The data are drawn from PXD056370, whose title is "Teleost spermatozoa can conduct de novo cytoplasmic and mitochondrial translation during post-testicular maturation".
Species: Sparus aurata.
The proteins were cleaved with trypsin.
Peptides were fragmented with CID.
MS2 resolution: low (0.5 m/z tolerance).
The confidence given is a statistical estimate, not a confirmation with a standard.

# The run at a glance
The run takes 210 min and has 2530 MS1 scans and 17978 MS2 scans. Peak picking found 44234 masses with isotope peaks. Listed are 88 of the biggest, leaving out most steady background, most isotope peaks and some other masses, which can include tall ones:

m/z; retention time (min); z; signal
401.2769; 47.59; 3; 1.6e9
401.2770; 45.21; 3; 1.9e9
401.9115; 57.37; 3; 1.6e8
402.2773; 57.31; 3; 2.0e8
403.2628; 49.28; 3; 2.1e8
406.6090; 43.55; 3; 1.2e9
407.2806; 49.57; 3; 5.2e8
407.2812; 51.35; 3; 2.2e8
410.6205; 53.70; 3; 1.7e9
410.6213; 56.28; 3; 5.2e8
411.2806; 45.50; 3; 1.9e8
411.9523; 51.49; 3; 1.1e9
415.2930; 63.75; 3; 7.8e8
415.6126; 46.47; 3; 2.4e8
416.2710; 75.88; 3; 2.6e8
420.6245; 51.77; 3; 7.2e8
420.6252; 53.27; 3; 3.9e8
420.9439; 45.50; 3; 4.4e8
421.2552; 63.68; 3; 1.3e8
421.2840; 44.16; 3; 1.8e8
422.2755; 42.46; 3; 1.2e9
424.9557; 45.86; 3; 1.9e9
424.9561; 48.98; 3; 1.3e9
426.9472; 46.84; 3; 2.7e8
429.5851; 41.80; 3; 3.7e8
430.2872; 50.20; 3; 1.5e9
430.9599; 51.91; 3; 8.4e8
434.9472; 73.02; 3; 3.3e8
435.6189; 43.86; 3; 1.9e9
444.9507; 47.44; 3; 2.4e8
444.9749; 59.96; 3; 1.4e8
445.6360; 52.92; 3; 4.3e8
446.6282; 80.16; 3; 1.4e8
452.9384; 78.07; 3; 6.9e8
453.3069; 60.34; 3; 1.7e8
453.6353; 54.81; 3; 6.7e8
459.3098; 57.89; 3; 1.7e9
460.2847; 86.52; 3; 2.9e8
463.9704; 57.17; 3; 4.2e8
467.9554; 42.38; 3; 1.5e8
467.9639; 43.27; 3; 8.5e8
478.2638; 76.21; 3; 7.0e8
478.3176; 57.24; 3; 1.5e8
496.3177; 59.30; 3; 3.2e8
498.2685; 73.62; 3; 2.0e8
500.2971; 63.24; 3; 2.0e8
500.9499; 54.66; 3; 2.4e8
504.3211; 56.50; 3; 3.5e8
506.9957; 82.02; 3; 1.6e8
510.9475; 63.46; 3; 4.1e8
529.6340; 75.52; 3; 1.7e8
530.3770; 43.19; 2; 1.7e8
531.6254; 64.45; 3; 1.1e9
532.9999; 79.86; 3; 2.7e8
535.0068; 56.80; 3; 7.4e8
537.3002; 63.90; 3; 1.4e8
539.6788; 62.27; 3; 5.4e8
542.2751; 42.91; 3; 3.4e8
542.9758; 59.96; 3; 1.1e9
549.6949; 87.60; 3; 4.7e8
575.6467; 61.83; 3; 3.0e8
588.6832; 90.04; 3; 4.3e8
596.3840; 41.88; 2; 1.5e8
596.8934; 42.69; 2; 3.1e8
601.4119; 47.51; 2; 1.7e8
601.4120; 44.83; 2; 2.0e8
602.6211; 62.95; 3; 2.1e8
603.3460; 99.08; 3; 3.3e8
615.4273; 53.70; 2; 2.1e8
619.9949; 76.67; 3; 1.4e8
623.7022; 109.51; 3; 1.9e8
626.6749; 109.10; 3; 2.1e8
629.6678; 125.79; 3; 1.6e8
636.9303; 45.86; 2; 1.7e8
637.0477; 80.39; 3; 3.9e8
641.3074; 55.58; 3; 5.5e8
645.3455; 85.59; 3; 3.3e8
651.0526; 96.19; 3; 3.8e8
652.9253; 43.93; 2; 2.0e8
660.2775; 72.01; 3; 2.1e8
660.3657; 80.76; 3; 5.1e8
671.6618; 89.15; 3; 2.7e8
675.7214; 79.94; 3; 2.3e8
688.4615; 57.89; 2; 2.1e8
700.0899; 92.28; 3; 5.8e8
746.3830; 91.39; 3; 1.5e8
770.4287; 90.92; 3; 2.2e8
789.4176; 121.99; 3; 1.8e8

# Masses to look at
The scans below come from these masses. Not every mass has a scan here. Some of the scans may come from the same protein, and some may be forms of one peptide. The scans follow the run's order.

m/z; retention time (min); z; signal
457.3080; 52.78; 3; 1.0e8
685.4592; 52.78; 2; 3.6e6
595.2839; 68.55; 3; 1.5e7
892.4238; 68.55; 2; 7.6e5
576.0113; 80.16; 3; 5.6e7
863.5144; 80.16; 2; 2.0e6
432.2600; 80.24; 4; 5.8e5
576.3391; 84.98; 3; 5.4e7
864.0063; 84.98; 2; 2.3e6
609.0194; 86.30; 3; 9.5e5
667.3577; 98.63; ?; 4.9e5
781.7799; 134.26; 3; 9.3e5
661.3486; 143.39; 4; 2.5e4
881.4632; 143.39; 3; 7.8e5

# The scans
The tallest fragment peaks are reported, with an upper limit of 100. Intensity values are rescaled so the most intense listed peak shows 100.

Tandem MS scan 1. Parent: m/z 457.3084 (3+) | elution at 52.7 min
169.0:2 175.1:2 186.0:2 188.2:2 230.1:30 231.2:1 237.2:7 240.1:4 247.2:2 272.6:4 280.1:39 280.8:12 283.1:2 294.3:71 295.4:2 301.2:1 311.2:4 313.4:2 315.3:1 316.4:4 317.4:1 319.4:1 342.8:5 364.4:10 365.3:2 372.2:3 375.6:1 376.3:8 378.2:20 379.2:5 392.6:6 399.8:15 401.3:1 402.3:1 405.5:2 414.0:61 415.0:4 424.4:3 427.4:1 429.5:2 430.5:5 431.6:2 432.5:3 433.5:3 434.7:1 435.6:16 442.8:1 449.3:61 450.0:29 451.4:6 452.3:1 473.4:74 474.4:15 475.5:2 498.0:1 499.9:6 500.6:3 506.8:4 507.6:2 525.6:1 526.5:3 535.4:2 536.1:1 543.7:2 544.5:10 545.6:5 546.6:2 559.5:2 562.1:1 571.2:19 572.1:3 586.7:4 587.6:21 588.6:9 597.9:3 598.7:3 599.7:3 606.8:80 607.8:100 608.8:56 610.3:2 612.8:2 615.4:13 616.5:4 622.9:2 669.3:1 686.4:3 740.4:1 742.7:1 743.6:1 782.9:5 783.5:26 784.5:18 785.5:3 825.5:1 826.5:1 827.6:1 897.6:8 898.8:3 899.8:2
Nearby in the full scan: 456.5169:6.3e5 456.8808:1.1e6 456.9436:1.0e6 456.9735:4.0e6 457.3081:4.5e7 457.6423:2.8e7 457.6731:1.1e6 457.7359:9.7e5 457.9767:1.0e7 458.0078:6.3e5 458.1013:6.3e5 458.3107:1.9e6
Proposed peptides:
1. (+229.16)-K(+229.16)PAAAPK(+229.16)	99%
Source protein: Histone H1 (A0A671VCQ7)
Matched peaks: 376.3 is y1 | 473.4 is y2 | 237.2 is y2^2+ | 544.5 is y3 | 615.4 is y4 | 686.4 is y5 | 783.5 is y6 | 587.6 is b1 | 294.3 is b1^2+ | 378.2 is b3^2+ | 414.0 is b4^2+ | 897.6 is b5 | 449.3 is b5^2+ | 474.4 is y2 13C | 588.6 is b1 13C | 616.5 is y4 13C | 898.8 is b5 13C

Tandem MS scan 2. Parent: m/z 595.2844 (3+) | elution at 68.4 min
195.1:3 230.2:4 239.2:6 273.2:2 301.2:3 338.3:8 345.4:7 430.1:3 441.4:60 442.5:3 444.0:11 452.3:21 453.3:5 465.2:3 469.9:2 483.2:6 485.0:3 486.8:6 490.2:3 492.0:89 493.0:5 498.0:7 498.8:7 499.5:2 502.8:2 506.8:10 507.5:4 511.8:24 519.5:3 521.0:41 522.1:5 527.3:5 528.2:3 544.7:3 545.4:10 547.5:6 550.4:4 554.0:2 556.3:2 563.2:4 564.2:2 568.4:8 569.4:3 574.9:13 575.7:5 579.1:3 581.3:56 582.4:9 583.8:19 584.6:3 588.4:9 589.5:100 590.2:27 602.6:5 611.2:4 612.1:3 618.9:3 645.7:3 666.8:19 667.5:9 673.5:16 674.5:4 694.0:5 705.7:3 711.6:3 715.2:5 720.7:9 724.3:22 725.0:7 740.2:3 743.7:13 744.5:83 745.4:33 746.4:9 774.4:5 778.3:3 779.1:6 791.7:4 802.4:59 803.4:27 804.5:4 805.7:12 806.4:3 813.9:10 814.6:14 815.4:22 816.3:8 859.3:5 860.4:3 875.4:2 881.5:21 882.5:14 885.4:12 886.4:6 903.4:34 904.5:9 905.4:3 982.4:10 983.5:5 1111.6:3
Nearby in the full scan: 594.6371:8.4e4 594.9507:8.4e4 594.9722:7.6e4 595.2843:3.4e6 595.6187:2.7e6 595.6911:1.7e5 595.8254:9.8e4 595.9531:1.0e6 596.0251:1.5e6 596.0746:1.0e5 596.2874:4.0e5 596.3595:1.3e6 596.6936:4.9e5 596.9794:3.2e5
Proposed peptides:
1. (+229.16)-DVTQETHYENYR	99%
Source protein: Septin 4a (LOC115594052, A0A671X8T6)
Matched peaks: 338.3 is y2 | 452.3 is y3 | 581.3 is y4 | 744.5 is y5 | 881.5 is y6 | 441.4 is y6^2+ | 982.4 is y7 | 492.0 is y7^2+ | 1111.6 is y8 | 556.3 is y8^2+ | 720.7 is y11^2+ | 345.4 is b1 | 545.4 is b3 | 673.5 is b4 | 802.4 is b5 | 903.4 is b6 | 521.0 is b7^2+ | 666.8 is b9^2+ | 724.3 is b10^2+ | 805.7 is b11^2+ | 885.4 is b6-18 | 511.8 is b7-18^2+ | 589.5 is precursor-18^3+ | 453.3 is y3 13C | 582.4 is y4 13C | 674.5 is b4 13C | 745.4 is y5 13C | 803.4 is b5 13C | 882.5 is y6 13C | 886.4 is b6-18 13C | 904.5 is b6 13C | 983.5 is y7 13C

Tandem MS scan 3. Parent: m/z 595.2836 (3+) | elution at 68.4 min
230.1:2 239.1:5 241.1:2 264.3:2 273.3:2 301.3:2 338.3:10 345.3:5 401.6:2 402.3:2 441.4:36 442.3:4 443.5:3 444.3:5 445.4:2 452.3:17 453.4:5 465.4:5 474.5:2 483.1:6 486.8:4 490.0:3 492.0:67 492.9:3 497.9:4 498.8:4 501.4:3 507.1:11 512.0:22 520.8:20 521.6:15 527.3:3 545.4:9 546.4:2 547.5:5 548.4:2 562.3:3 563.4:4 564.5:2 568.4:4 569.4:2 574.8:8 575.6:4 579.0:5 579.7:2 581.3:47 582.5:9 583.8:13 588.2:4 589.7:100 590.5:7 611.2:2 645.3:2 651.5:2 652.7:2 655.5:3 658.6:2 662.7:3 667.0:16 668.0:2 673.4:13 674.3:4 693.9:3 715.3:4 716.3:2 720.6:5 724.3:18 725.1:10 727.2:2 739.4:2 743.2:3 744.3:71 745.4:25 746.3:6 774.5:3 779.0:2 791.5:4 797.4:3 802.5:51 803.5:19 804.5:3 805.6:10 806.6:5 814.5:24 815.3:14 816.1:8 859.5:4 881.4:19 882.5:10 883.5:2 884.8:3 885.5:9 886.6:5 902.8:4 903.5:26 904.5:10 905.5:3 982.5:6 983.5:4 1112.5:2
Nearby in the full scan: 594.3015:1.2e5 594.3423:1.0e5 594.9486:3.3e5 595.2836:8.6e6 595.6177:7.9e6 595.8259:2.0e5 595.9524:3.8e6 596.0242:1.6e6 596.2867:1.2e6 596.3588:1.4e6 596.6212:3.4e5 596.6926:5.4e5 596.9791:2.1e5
Same precursor as scan 2 and at about the same time. Recurring here: scan 2's y2, y3, y4, y5, y6, y6^2+, y7 and y7^2+.
Proposed peptides:
1. (+229.16)-DVTQETHYENYR	99%
Source protein: Septin 4a (LOC115594052, A0A671X8T6)
Matched peaks: 338.3 is y2 | 452.3 is y3 | 581.3 is y4 | 744.3 is y5 | 881.4 is y6 | 441.4 is y6^2+ | 982.5 is y7 | 492.0 is y7^2+ | 345.3 is b1 | 444.3 is b2 | 545.4 is b3 | 673.4 is b4 | 802.5 is b5 | 903.5 is b6 | 520.8 is b7^2+ | 667.0 is b9^2+ | 805.6 is b11^2+ | 527.3 is b3-18 | 885.5 is b6-18 | 512.0 is b7-18^2+ | 589.7 is precursor-18^3+ | 453.4 is y3 13C | 546.4 is b3 13C | 674.3 is b4 13C | 745.4 is y5 13C | 803.5 is b5 13C | 882.5 is y6 13C | 886.6 is b6-18 13C | 904.5 is b6 13C | 983.5 is y7 13C

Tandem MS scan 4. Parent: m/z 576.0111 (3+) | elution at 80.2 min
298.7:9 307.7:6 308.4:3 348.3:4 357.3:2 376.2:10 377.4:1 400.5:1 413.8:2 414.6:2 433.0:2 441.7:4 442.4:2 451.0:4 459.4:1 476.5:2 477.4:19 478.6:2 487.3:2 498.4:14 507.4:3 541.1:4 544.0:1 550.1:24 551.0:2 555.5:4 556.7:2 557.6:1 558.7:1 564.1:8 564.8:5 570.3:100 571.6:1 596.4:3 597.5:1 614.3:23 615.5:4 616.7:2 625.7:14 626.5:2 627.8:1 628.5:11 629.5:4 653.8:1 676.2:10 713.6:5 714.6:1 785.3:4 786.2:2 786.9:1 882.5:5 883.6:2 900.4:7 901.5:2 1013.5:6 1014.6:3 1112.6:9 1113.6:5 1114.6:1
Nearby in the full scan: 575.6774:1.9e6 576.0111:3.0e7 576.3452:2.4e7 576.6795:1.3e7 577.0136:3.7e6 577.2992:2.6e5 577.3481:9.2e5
Proposed peptides:
1. (+229.16)-ALVDNGTLVHTK(+229.16)	99%
Source protein: Histone H1 (A0A671VCQ7)
Matched peaks: 376.2 is y1 | 477.4 is y2 | 614.3 is y3 | 307.7 is y3^2+ | 550.1 is y8^2+ | 628.5 is b4 | 900.4 is b7 | 1013.5 is b8 | 507.4 is b8^2+ | 1112.6 is b9 | 625.7 is b10^2+ | 676.2 is b11^2+ | 596.4 is y3-18 | 882.5 is b7-18 | 441.7 is b7-18^2+ | 498.4 is b8-18^2+ | 570.3 is precursor-18^3+ | 377.4 is y1 13C | 478.6 is y2 13C | 597.5 is y3-18 13C | 615.5 is y3 13C | 629.5 is b4 13C | 883.6 is b7-18 13C | 901.5 is b7 13C | 1014.6 is b8 13C | 1113.6 is b9 13C

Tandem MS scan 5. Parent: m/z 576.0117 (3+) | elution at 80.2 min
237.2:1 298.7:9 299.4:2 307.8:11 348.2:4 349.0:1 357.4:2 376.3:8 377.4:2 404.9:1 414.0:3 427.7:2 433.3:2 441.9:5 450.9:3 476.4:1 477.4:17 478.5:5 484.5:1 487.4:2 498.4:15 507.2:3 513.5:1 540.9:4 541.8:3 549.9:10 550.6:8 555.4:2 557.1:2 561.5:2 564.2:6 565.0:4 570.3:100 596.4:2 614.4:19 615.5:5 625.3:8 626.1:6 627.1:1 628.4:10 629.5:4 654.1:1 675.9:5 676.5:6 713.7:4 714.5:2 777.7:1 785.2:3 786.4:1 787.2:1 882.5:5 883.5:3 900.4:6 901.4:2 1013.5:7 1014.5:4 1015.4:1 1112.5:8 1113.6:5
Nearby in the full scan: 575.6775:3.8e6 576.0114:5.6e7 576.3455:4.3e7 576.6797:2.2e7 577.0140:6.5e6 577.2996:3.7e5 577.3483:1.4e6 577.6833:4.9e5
The same precursor as scan 4 and at about the same time. The peaks in common include scan 4's b9, b10^2+, b11^2+, y1, y2, y3, y3^2+ and y8^2+.
Proposed peptides:
1. (+229.16)-ALVDNGTLVHTK(+229.16)	99%
Source protein: Histone H1 (A0A671VCQ7)
Matched peaks: 376.3 is y1 | 477.4 is y2 | 614.4 is y3 | 307.8 is y3^2+ | 549.9 is y8^2+ | 628.4 is b4 | 900.4 is b7 | 450.9 is b7^2+ | 1013.5 is b8 | 507.2 is b8^2+ | 1112.5 is b9 | 625.3 is b10^2+ | 675.9 is b11^2+ | 596.4 is y3-18 | 540.9 is y8-18^2+ | 882.5 is b7-18 | 441.9 is b7-18^2+ | 498.4 is b8-18^2+ | 570.3 is precursor-18^3+ | 377.4 is y1 13C | 478.5 is y2 13C | 615.5 is y3 13C | 629.5 is b4 13C | 901.4 is b7 13C | 1014.5 is b8 13C | 1113.6 is b9 13C

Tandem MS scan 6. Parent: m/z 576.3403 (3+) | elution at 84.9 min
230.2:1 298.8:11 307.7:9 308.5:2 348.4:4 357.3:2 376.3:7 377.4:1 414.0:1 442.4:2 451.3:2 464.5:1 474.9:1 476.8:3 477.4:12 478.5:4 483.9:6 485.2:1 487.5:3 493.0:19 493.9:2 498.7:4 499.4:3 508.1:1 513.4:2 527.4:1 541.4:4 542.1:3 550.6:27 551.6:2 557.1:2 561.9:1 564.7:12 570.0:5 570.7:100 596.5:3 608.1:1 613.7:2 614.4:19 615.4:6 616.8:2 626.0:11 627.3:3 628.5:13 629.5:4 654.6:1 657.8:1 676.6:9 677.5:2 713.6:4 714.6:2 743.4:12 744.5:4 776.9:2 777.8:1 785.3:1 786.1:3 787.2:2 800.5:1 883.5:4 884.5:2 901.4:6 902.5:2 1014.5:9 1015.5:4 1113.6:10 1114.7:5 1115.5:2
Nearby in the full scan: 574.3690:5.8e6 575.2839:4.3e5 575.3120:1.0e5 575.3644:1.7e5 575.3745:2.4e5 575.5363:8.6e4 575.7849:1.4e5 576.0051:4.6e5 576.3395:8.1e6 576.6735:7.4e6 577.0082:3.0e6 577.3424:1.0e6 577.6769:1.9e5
Against scan 5, this peptide measures about 0.99 Da heavier. Shared peaks include scan 5's b4, y1, y2, y3 and y3^2+.
Proposed peptides:
1. (+229.16)-ALVDN(+0.98)GTLVHTK(+229.16)	99%
Source protein: Histone H1 (A0A671VCQ7)
Matched peaks: 376.3 is y1 | 477.4 is y2 | 614.4 is y3 | 307.7 is y3^2+ | 713.6 is y4 | 357.3 is y4^2+ | 493.0 is y7^2+ | 550.6 is y8^2+ | 513.4 is b3 | 628.5 is b4 | 743.4 is b5 | 901.4 is b7 | 1014.5 is b8 | 1113.6 is b9 | 626.0 is b10^2+ | 676.6 is b11^2+ | 596.5 is y3-18 | 483.9 is y7-18^2+ | 541.4 is y8-18^2+ | 883.5 is b7-18 | 570.7 is precursor-18^3+ | 377.4 is y1 13C | 478.5 is y2 13C | 615.4 is y3 13C | 629.5 is b4 13C | 714.6 is y4 13C | 744.5 is b5 13C | 884.5 is b7-18 13C | 902.5 is b7 13C | 1015.5 is b8 13C | 1114.7 is b9 13C

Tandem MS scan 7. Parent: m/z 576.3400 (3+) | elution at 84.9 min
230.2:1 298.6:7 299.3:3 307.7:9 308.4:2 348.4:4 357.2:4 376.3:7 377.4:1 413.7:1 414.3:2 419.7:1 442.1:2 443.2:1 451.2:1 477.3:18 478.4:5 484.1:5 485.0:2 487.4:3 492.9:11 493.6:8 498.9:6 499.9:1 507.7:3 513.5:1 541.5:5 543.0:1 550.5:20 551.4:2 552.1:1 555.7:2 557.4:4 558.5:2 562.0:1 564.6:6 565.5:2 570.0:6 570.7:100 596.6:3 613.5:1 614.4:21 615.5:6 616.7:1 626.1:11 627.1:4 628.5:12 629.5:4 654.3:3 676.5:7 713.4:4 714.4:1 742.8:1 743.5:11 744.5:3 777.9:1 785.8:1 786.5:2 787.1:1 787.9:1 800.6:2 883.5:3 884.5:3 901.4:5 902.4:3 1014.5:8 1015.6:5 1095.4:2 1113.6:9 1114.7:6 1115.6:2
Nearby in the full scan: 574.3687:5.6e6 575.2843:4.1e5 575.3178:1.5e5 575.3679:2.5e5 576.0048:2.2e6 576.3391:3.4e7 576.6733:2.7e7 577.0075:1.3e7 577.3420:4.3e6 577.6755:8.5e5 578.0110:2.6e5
The same precursor as scan 6 and at about the same time. The peaks in common include that scan's b11^2+, y1, y2, y3, y3^2+, y4, y7^2+ and y8^2+.
Proposed peptides:
1. (+229.16)-ALVDN(+0.98)GTLVHTK(+229.16)	99%
Source protein: Histone H1 (A0A671VCQ7)
Matched peaks: 376.3 is y1 | 477.3 is y2 | 614.4 is y3 | 307.7 is y3^2+ | 713.4 is y4 | 492.9 is y7^2+ | 550.5 is y8^2+ | 414.3 is b2 | 628.5 is b4 | 743.5 is b5 | 901.4 is b7 | 1014.5 is b8 | 507.7 is b8^2+ | 1113.6 is b9 | 557.4 is b9^2+ | 626.1 is b10^2+ | 676.5 is b11^2+ | 883.5 is b7-18 | 498.9 is b8-18^2+ | 570.7 is precursor-18^3+ | 377.4 is y1 13C | 478.4 is y2 13C | 615.5 is y3 13C | 629.5 is b4 13C | 714.4 is y4 13C | 744.5 is b5 13C | 902.4 is b7 13C | 1015.6 is b8 13C | 1114.7 is b9 13C

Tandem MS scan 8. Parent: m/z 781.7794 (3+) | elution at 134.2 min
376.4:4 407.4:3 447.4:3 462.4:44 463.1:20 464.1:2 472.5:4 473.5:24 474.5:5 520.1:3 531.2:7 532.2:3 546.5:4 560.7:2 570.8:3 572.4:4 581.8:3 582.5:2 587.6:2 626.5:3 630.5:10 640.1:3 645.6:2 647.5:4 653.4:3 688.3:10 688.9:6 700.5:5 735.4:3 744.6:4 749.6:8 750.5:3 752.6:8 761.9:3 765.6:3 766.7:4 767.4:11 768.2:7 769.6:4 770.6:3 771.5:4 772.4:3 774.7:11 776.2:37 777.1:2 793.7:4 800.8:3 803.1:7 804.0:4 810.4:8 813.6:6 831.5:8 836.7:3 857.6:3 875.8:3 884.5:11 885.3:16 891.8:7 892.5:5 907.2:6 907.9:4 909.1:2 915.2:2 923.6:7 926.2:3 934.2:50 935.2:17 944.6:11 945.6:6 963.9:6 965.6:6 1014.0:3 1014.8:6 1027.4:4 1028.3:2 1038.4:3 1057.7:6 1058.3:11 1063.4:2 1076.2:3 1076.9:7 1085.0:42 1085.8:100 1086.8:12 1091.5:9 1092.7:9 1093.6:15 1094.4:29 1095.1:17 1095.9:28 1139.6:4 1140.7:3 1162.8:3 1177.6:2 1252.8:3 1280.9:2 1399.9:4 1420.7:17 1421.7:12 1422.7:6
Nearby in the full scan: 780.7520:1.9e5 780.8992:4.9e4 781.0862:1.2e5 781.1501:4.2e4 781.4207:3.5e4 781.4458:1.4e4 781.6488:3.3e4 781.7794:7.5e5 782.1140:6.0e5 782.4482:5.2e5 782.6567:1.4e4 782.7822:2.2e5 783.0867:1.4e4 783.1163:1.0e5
Proposed peptides:
1. (+229.16)-STLVNSLFLTDIYK(+229.16)DR	99%
Source protein: Septin 4a (LOC115594052, A0A671X8T6)
Matched peaks: 647.5 is y3 | 810.4 is y4 | 923.6 is y5 | 462.4 is y5^2+ | 1139.6 is y7 | 1252.8 is y8 | 1399.9 is y9 | 700.5 is y9^2+ | 857.6 is y12^2+ | 907.2 is y13^2+ | 531.2 is b3 | 630.5 is b4 | 831.5 is b6 | 944.6 is b7 | 1091.5 is b8 | 1420.7 is b11 | 767.4 is b12^2+ | 1085.0 is b15^2+ | 532.2 is b3 13C | 945.6 is b7 13C | 1140.7 is y7 13C | 1421.7 is b11 13C

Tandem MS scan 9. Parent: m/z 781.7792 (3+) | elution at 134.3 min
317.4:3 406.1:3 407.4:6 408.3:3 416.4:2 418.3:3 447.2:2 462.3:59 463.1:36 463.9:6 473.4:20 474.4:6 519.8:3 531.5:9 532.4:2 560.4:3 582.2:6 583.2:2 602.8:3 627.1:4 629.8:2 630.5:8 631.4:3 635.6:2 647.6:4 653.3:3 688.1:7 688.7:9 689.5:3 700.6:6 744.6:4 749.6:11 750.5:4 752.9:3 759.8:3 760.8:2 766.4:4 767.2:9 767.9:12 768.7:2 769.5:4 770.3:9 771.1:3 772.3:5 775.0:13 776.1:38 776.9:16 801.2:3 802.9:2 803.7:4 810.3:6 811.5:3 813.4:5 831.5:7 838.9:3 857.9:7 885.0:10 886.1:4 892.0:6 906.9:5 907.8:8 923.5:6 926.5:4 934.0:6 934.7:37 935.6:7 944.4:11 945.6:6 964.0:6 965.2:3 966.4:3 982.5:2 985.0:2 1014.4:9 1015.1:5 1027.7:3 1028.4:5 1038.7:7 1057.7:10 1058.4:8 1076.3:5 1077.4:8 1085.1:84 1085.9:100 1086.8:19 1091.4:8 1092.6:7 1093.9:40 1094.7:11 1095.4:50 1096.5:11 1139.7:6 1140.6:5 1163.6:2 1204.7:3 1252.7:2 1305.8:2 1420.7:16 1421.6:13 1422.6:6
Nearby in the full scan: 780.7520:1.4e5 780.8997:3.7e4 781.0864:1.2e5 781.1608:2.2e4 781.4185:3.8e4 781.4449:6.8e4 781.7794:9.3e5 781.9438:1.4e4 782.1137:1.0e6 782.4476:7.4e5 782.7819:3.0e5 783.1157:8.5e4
The same precursor as scan 8 and at about the same time. Recurring here: scan 8's b8, b11, b15^2+, y4, y5, y5^2+, y8 and y13^2+.
Proposed peptides:
1. (+229.16)-STLVNSLFLTDIYK(+229.16)DR	99%
Source protein: Septin 4a (LOC115594052, A0A671X8T6)
Matched peaks: 810.3 is y4 | 923.5 is y5 | 462.3 is y5^2+ | 1252.7 is y8 | 906.9 is y13^2+ | 1014.4 is y15^2+ | 531.5 is b3 | 831.5 is b6 | 944.4 is b7 | 1091.4 is b8 | 1204.7 is b9 | 1305.8 is b10 | 1420.7 is b11 | 767.9 is b12^2+ | 1085.1 is b15^2+ | 776.1 is precursor-18^3+ | 532.4 is b3 13C | 811.5 is y4 13C | 945.6 is b7 13C | 1421.6 is b11 13C

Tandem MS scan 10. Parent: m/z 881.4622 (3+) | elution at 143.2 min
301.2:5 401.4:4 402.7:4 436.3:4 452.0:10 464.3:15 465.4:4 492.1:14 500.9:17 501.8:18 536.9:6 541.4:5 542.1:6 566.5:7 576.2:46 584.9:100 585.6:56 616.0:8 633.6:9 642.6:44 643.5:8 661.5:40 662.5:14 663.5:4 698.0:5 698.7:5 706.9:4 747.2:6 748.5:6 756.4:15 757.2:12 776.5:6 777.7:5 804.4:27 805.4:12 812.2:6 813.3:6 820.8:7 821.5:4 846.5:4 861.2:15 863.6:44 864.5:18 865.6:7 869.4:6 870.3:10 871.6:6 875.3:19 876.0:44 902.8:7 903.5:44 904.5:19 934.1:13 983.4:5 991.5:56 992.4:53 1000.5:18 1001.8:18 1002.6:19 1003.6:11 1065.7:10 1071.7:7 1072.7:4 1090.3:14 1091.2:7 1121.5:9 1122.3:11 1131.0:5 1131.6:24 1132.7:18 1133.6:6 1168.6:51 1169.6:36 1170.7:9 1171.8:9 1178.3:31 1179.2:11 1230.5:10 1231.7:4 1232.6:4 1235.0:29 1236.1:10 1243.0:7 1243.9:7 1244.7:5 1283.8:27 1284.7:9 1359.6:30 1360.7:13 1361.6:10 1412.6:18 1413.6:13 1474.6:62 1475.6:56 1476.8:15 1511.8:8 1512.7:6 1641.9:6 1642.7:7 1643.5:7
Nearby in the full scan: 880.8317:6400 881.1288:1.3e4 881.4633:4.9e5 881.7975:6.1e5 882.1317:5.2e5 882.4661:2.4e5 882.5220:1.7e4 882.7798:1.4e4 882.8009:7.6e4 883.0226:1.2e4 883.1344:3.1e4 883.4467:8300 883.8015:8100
Proposed peptides:
1. (+229.16)-AYPWGVVEVEDPAHSDFLLLR	99%
Source protein: Septin 4a (LOC115594052, A0A671X8T6)
Matched peaks: 401.4 is y3 | 661.5 is y5 | 776.5 is y6 | 863.6 is y7 | 1000.5 is y8 | 500.9 is y8^2+ | 1071.7 is y9 | 1168.6 is y10 | 584.9 is y10^2+ | 1283.8 is y11 | 642.6 is y11^2+ | 706.9 is y12^2+ | 1511.8 is y13 | 756.4 is y13^2+ | 820.8 is y14^2+ | 870.3 is y15^2+ | 1090.3 is y19^2+ | 301.2 is b1 | 464.3 is b2 | 804.4 is b5 | 903.5 is b6 | 1002.6 is b7 | 501.8 is b7^2+ | 1131.6 is b8 | 616.0 is b9^2+ | 1359.6 is b10 | 1474.6 is b11 | 934.1 is b15^2+ | 991.5 is b16^2+ | 1121.5 is b18^2+ | 1178.3 is b19^2+ | 1235.0 is b20^2+ | 846.5 is y7-17 | 633.6 is y11-18^2+ | 698.0 is y12-18^2+ | 436.3 is a2 | 465.4 is b2 13C | 662.5 is y5 13C | 805.4 is b5 13C | 864.5 is y7 13C | 904.5 is b6 13C | 1003.6 is b7 13C | 1072.7 is y9 13C | 1132.7 is b8 13C | 1169.6 is y10 13C | 1284.7 is y11 13C | 1360.7 is b10 13C | 1475.6 is b11 13C | 1512.7 is y13 13C

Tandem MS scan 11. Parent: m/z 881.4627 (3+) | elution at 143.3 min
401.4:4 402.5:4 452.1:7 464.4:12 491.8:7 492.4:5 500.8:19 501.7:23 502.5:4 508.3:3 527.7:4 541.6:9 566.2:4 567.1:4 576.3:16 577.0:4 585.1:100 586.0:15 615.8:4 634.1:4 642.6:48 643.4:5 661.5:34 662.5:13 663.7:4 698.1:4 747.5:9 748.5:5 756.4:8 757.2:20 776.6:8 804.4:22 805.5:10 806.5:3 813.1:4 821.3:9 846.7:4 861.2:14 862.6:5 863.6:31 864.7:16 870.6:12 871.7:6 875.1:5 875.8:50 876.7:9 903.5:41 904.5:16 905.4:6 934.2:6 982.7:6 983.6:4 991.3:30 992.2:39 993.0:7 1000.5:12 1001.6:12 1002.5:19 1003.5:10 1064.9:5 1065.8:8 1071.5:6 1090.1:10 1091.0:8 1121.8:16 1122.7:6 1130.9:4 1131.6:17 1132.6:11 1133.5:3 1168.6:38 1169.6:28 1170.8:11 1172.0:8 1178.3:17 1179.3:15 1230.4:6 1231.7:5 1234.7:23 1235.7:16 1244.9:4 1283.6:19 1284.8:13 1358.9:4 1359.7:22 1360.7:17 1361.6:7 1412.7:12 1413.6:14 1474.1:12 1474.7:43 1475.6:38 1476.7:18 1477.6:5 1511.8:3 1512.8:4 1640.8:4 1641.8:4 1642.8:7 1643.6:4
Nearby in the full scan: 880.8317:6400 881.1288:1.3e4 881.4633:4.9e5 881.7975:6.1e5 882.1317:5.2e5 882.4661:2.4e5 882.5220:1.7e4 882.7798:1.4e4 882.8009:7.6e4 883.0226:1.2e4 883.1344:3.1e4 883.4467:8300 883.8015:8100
The same precursor as scan 10 and at about the same time. The peaks in common include scan 10's y10^2+, y11, y11^2+, y13, y13^2+, y14^2+, y15^2+ and y19^2+.
Proposed peptides:
1. (+229.16)-AYPWGVVEVEDPAHSDFLLLR	99%
Source protein: Septin 4a (LOC115594052, A0A671X8T6)
Matched peaks: 401.4 is y3 | 661.5 is y5 | 863.6 is y7 | 1000.5 is y8 | 500.8 is y8^2+ | 1071.5 is y9 | 1168.6 is y10 | 585.1 is y10^2+ | 1283.6 is y11 | 642.6 is y11^2+ | 1412.7 is y12 | 1511.8 is y13 | 756.4 is y13^2+ | 1640.8 is y14 | 821.3 is y14^2+ | 870.6 is y15^2+ | 1090.1 is y19^2+ | 464.4 is b2 | 804.4 is b5 | 903.5 is b6 | 1002.5 is b7 | 1131.6 is b8 | 1359.7 is b10 | 1474.7 is b11 | 1642.8 is b13 | 991.3 is b16^2+ | 1064.9 is b17^2+ | 1121.8 is b18^2+ | 1178.3 is b19^2+ | 1234.7 is b20^2+ | 747.5 is b4 or y13-18^2+ | 875.8 is precursor-18^3+ | 662.5 is y5 13C | 805.5 is b5 13C | 864.7 is y7 13C | 904.5 is b6 13C | 1003.5 is b7 13C | 1132.6 is b8 13C | 1169.6 is y10 13C | 1284.8 is y11 13C | 1360.7 is b10 13C | 1475.6 is b11 13C | 1512.8 is y13 13C | 1641.8 is y14 13C | 1643.6 is b13 13C

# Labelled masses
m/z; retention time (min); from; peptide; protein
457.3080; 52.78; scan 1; (+229.16)-K(+229.16)PAAAPK(+229.16); Histone H1 (A0A671VCQ7)
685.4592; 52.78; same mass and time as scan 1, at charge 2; (+229.16)-K(+229.16)PAAAPK(+229.16); Histone H1 (A0A671VCQ7)
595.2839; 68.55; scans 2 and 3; (+229.16)-DVTQETHYENYR; Septin 4a (A0A671X8T6)
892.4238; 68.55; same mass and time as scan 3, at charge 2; (+229.16)-DVTQETHYENYR; Septin 4a (A0A671X8T6)
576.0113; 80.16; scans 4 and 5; (+229.16)-ALVDNGTLVHTK(+229.16); Histone H1 (A0A671VCQ7)
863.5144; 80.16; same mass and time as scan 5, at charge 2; (+229.16)-ALVDNGTLVHTK(+229.16); Histone H1 (A0A671VCQ7)
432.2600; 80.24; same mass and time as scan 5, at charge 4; (+229.16)-ALVDNGTLVHTK(+229.16); Histone H1 (A0A671VCQ7)
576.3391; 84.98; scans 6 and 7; (+229.16)-ALVDN(+0.98)GTLVHTK(+229.16); Histone H1 (A0A671VCQ7)
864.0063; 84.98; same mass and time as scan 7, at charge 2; (+229.16)-ALVDN(+0.98)GTLVHTK(+229.16); Histone H1 (A0A671VCQ7)
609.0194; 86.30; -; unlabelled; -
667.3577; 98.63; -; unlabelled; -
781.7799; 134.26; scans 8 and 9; (+229.16)-STLVNSLFLTDIYK(+229.16)DR; Septin 4a (A0A671X8T6)
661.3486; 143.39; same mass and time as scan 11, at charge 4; (+229.16)-AYPWGVVEVEDPAHSDFLLLR; Septin 4a (A0A671X8T6)
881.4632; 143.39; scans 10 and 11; (+229.16)-AYPWGVVEVEDPAHSDFLLLR; Septin 4a (A0A671X8T6)

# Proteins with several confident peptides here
- Scans 1, 4, 5, 6 and 7: 2 peptides of Histone H1 (A0A671VCQ7). These scans cover residues 78-89 and 131-137 of its 191 residues.
- Scans 2, 3, 8, 9, 10 and 11: 3 peptides of Septin 4a (LOC115594052, A0A671X8T6). These scans cover residues 216-231, 422-442 and 455-466 of its 563 residues.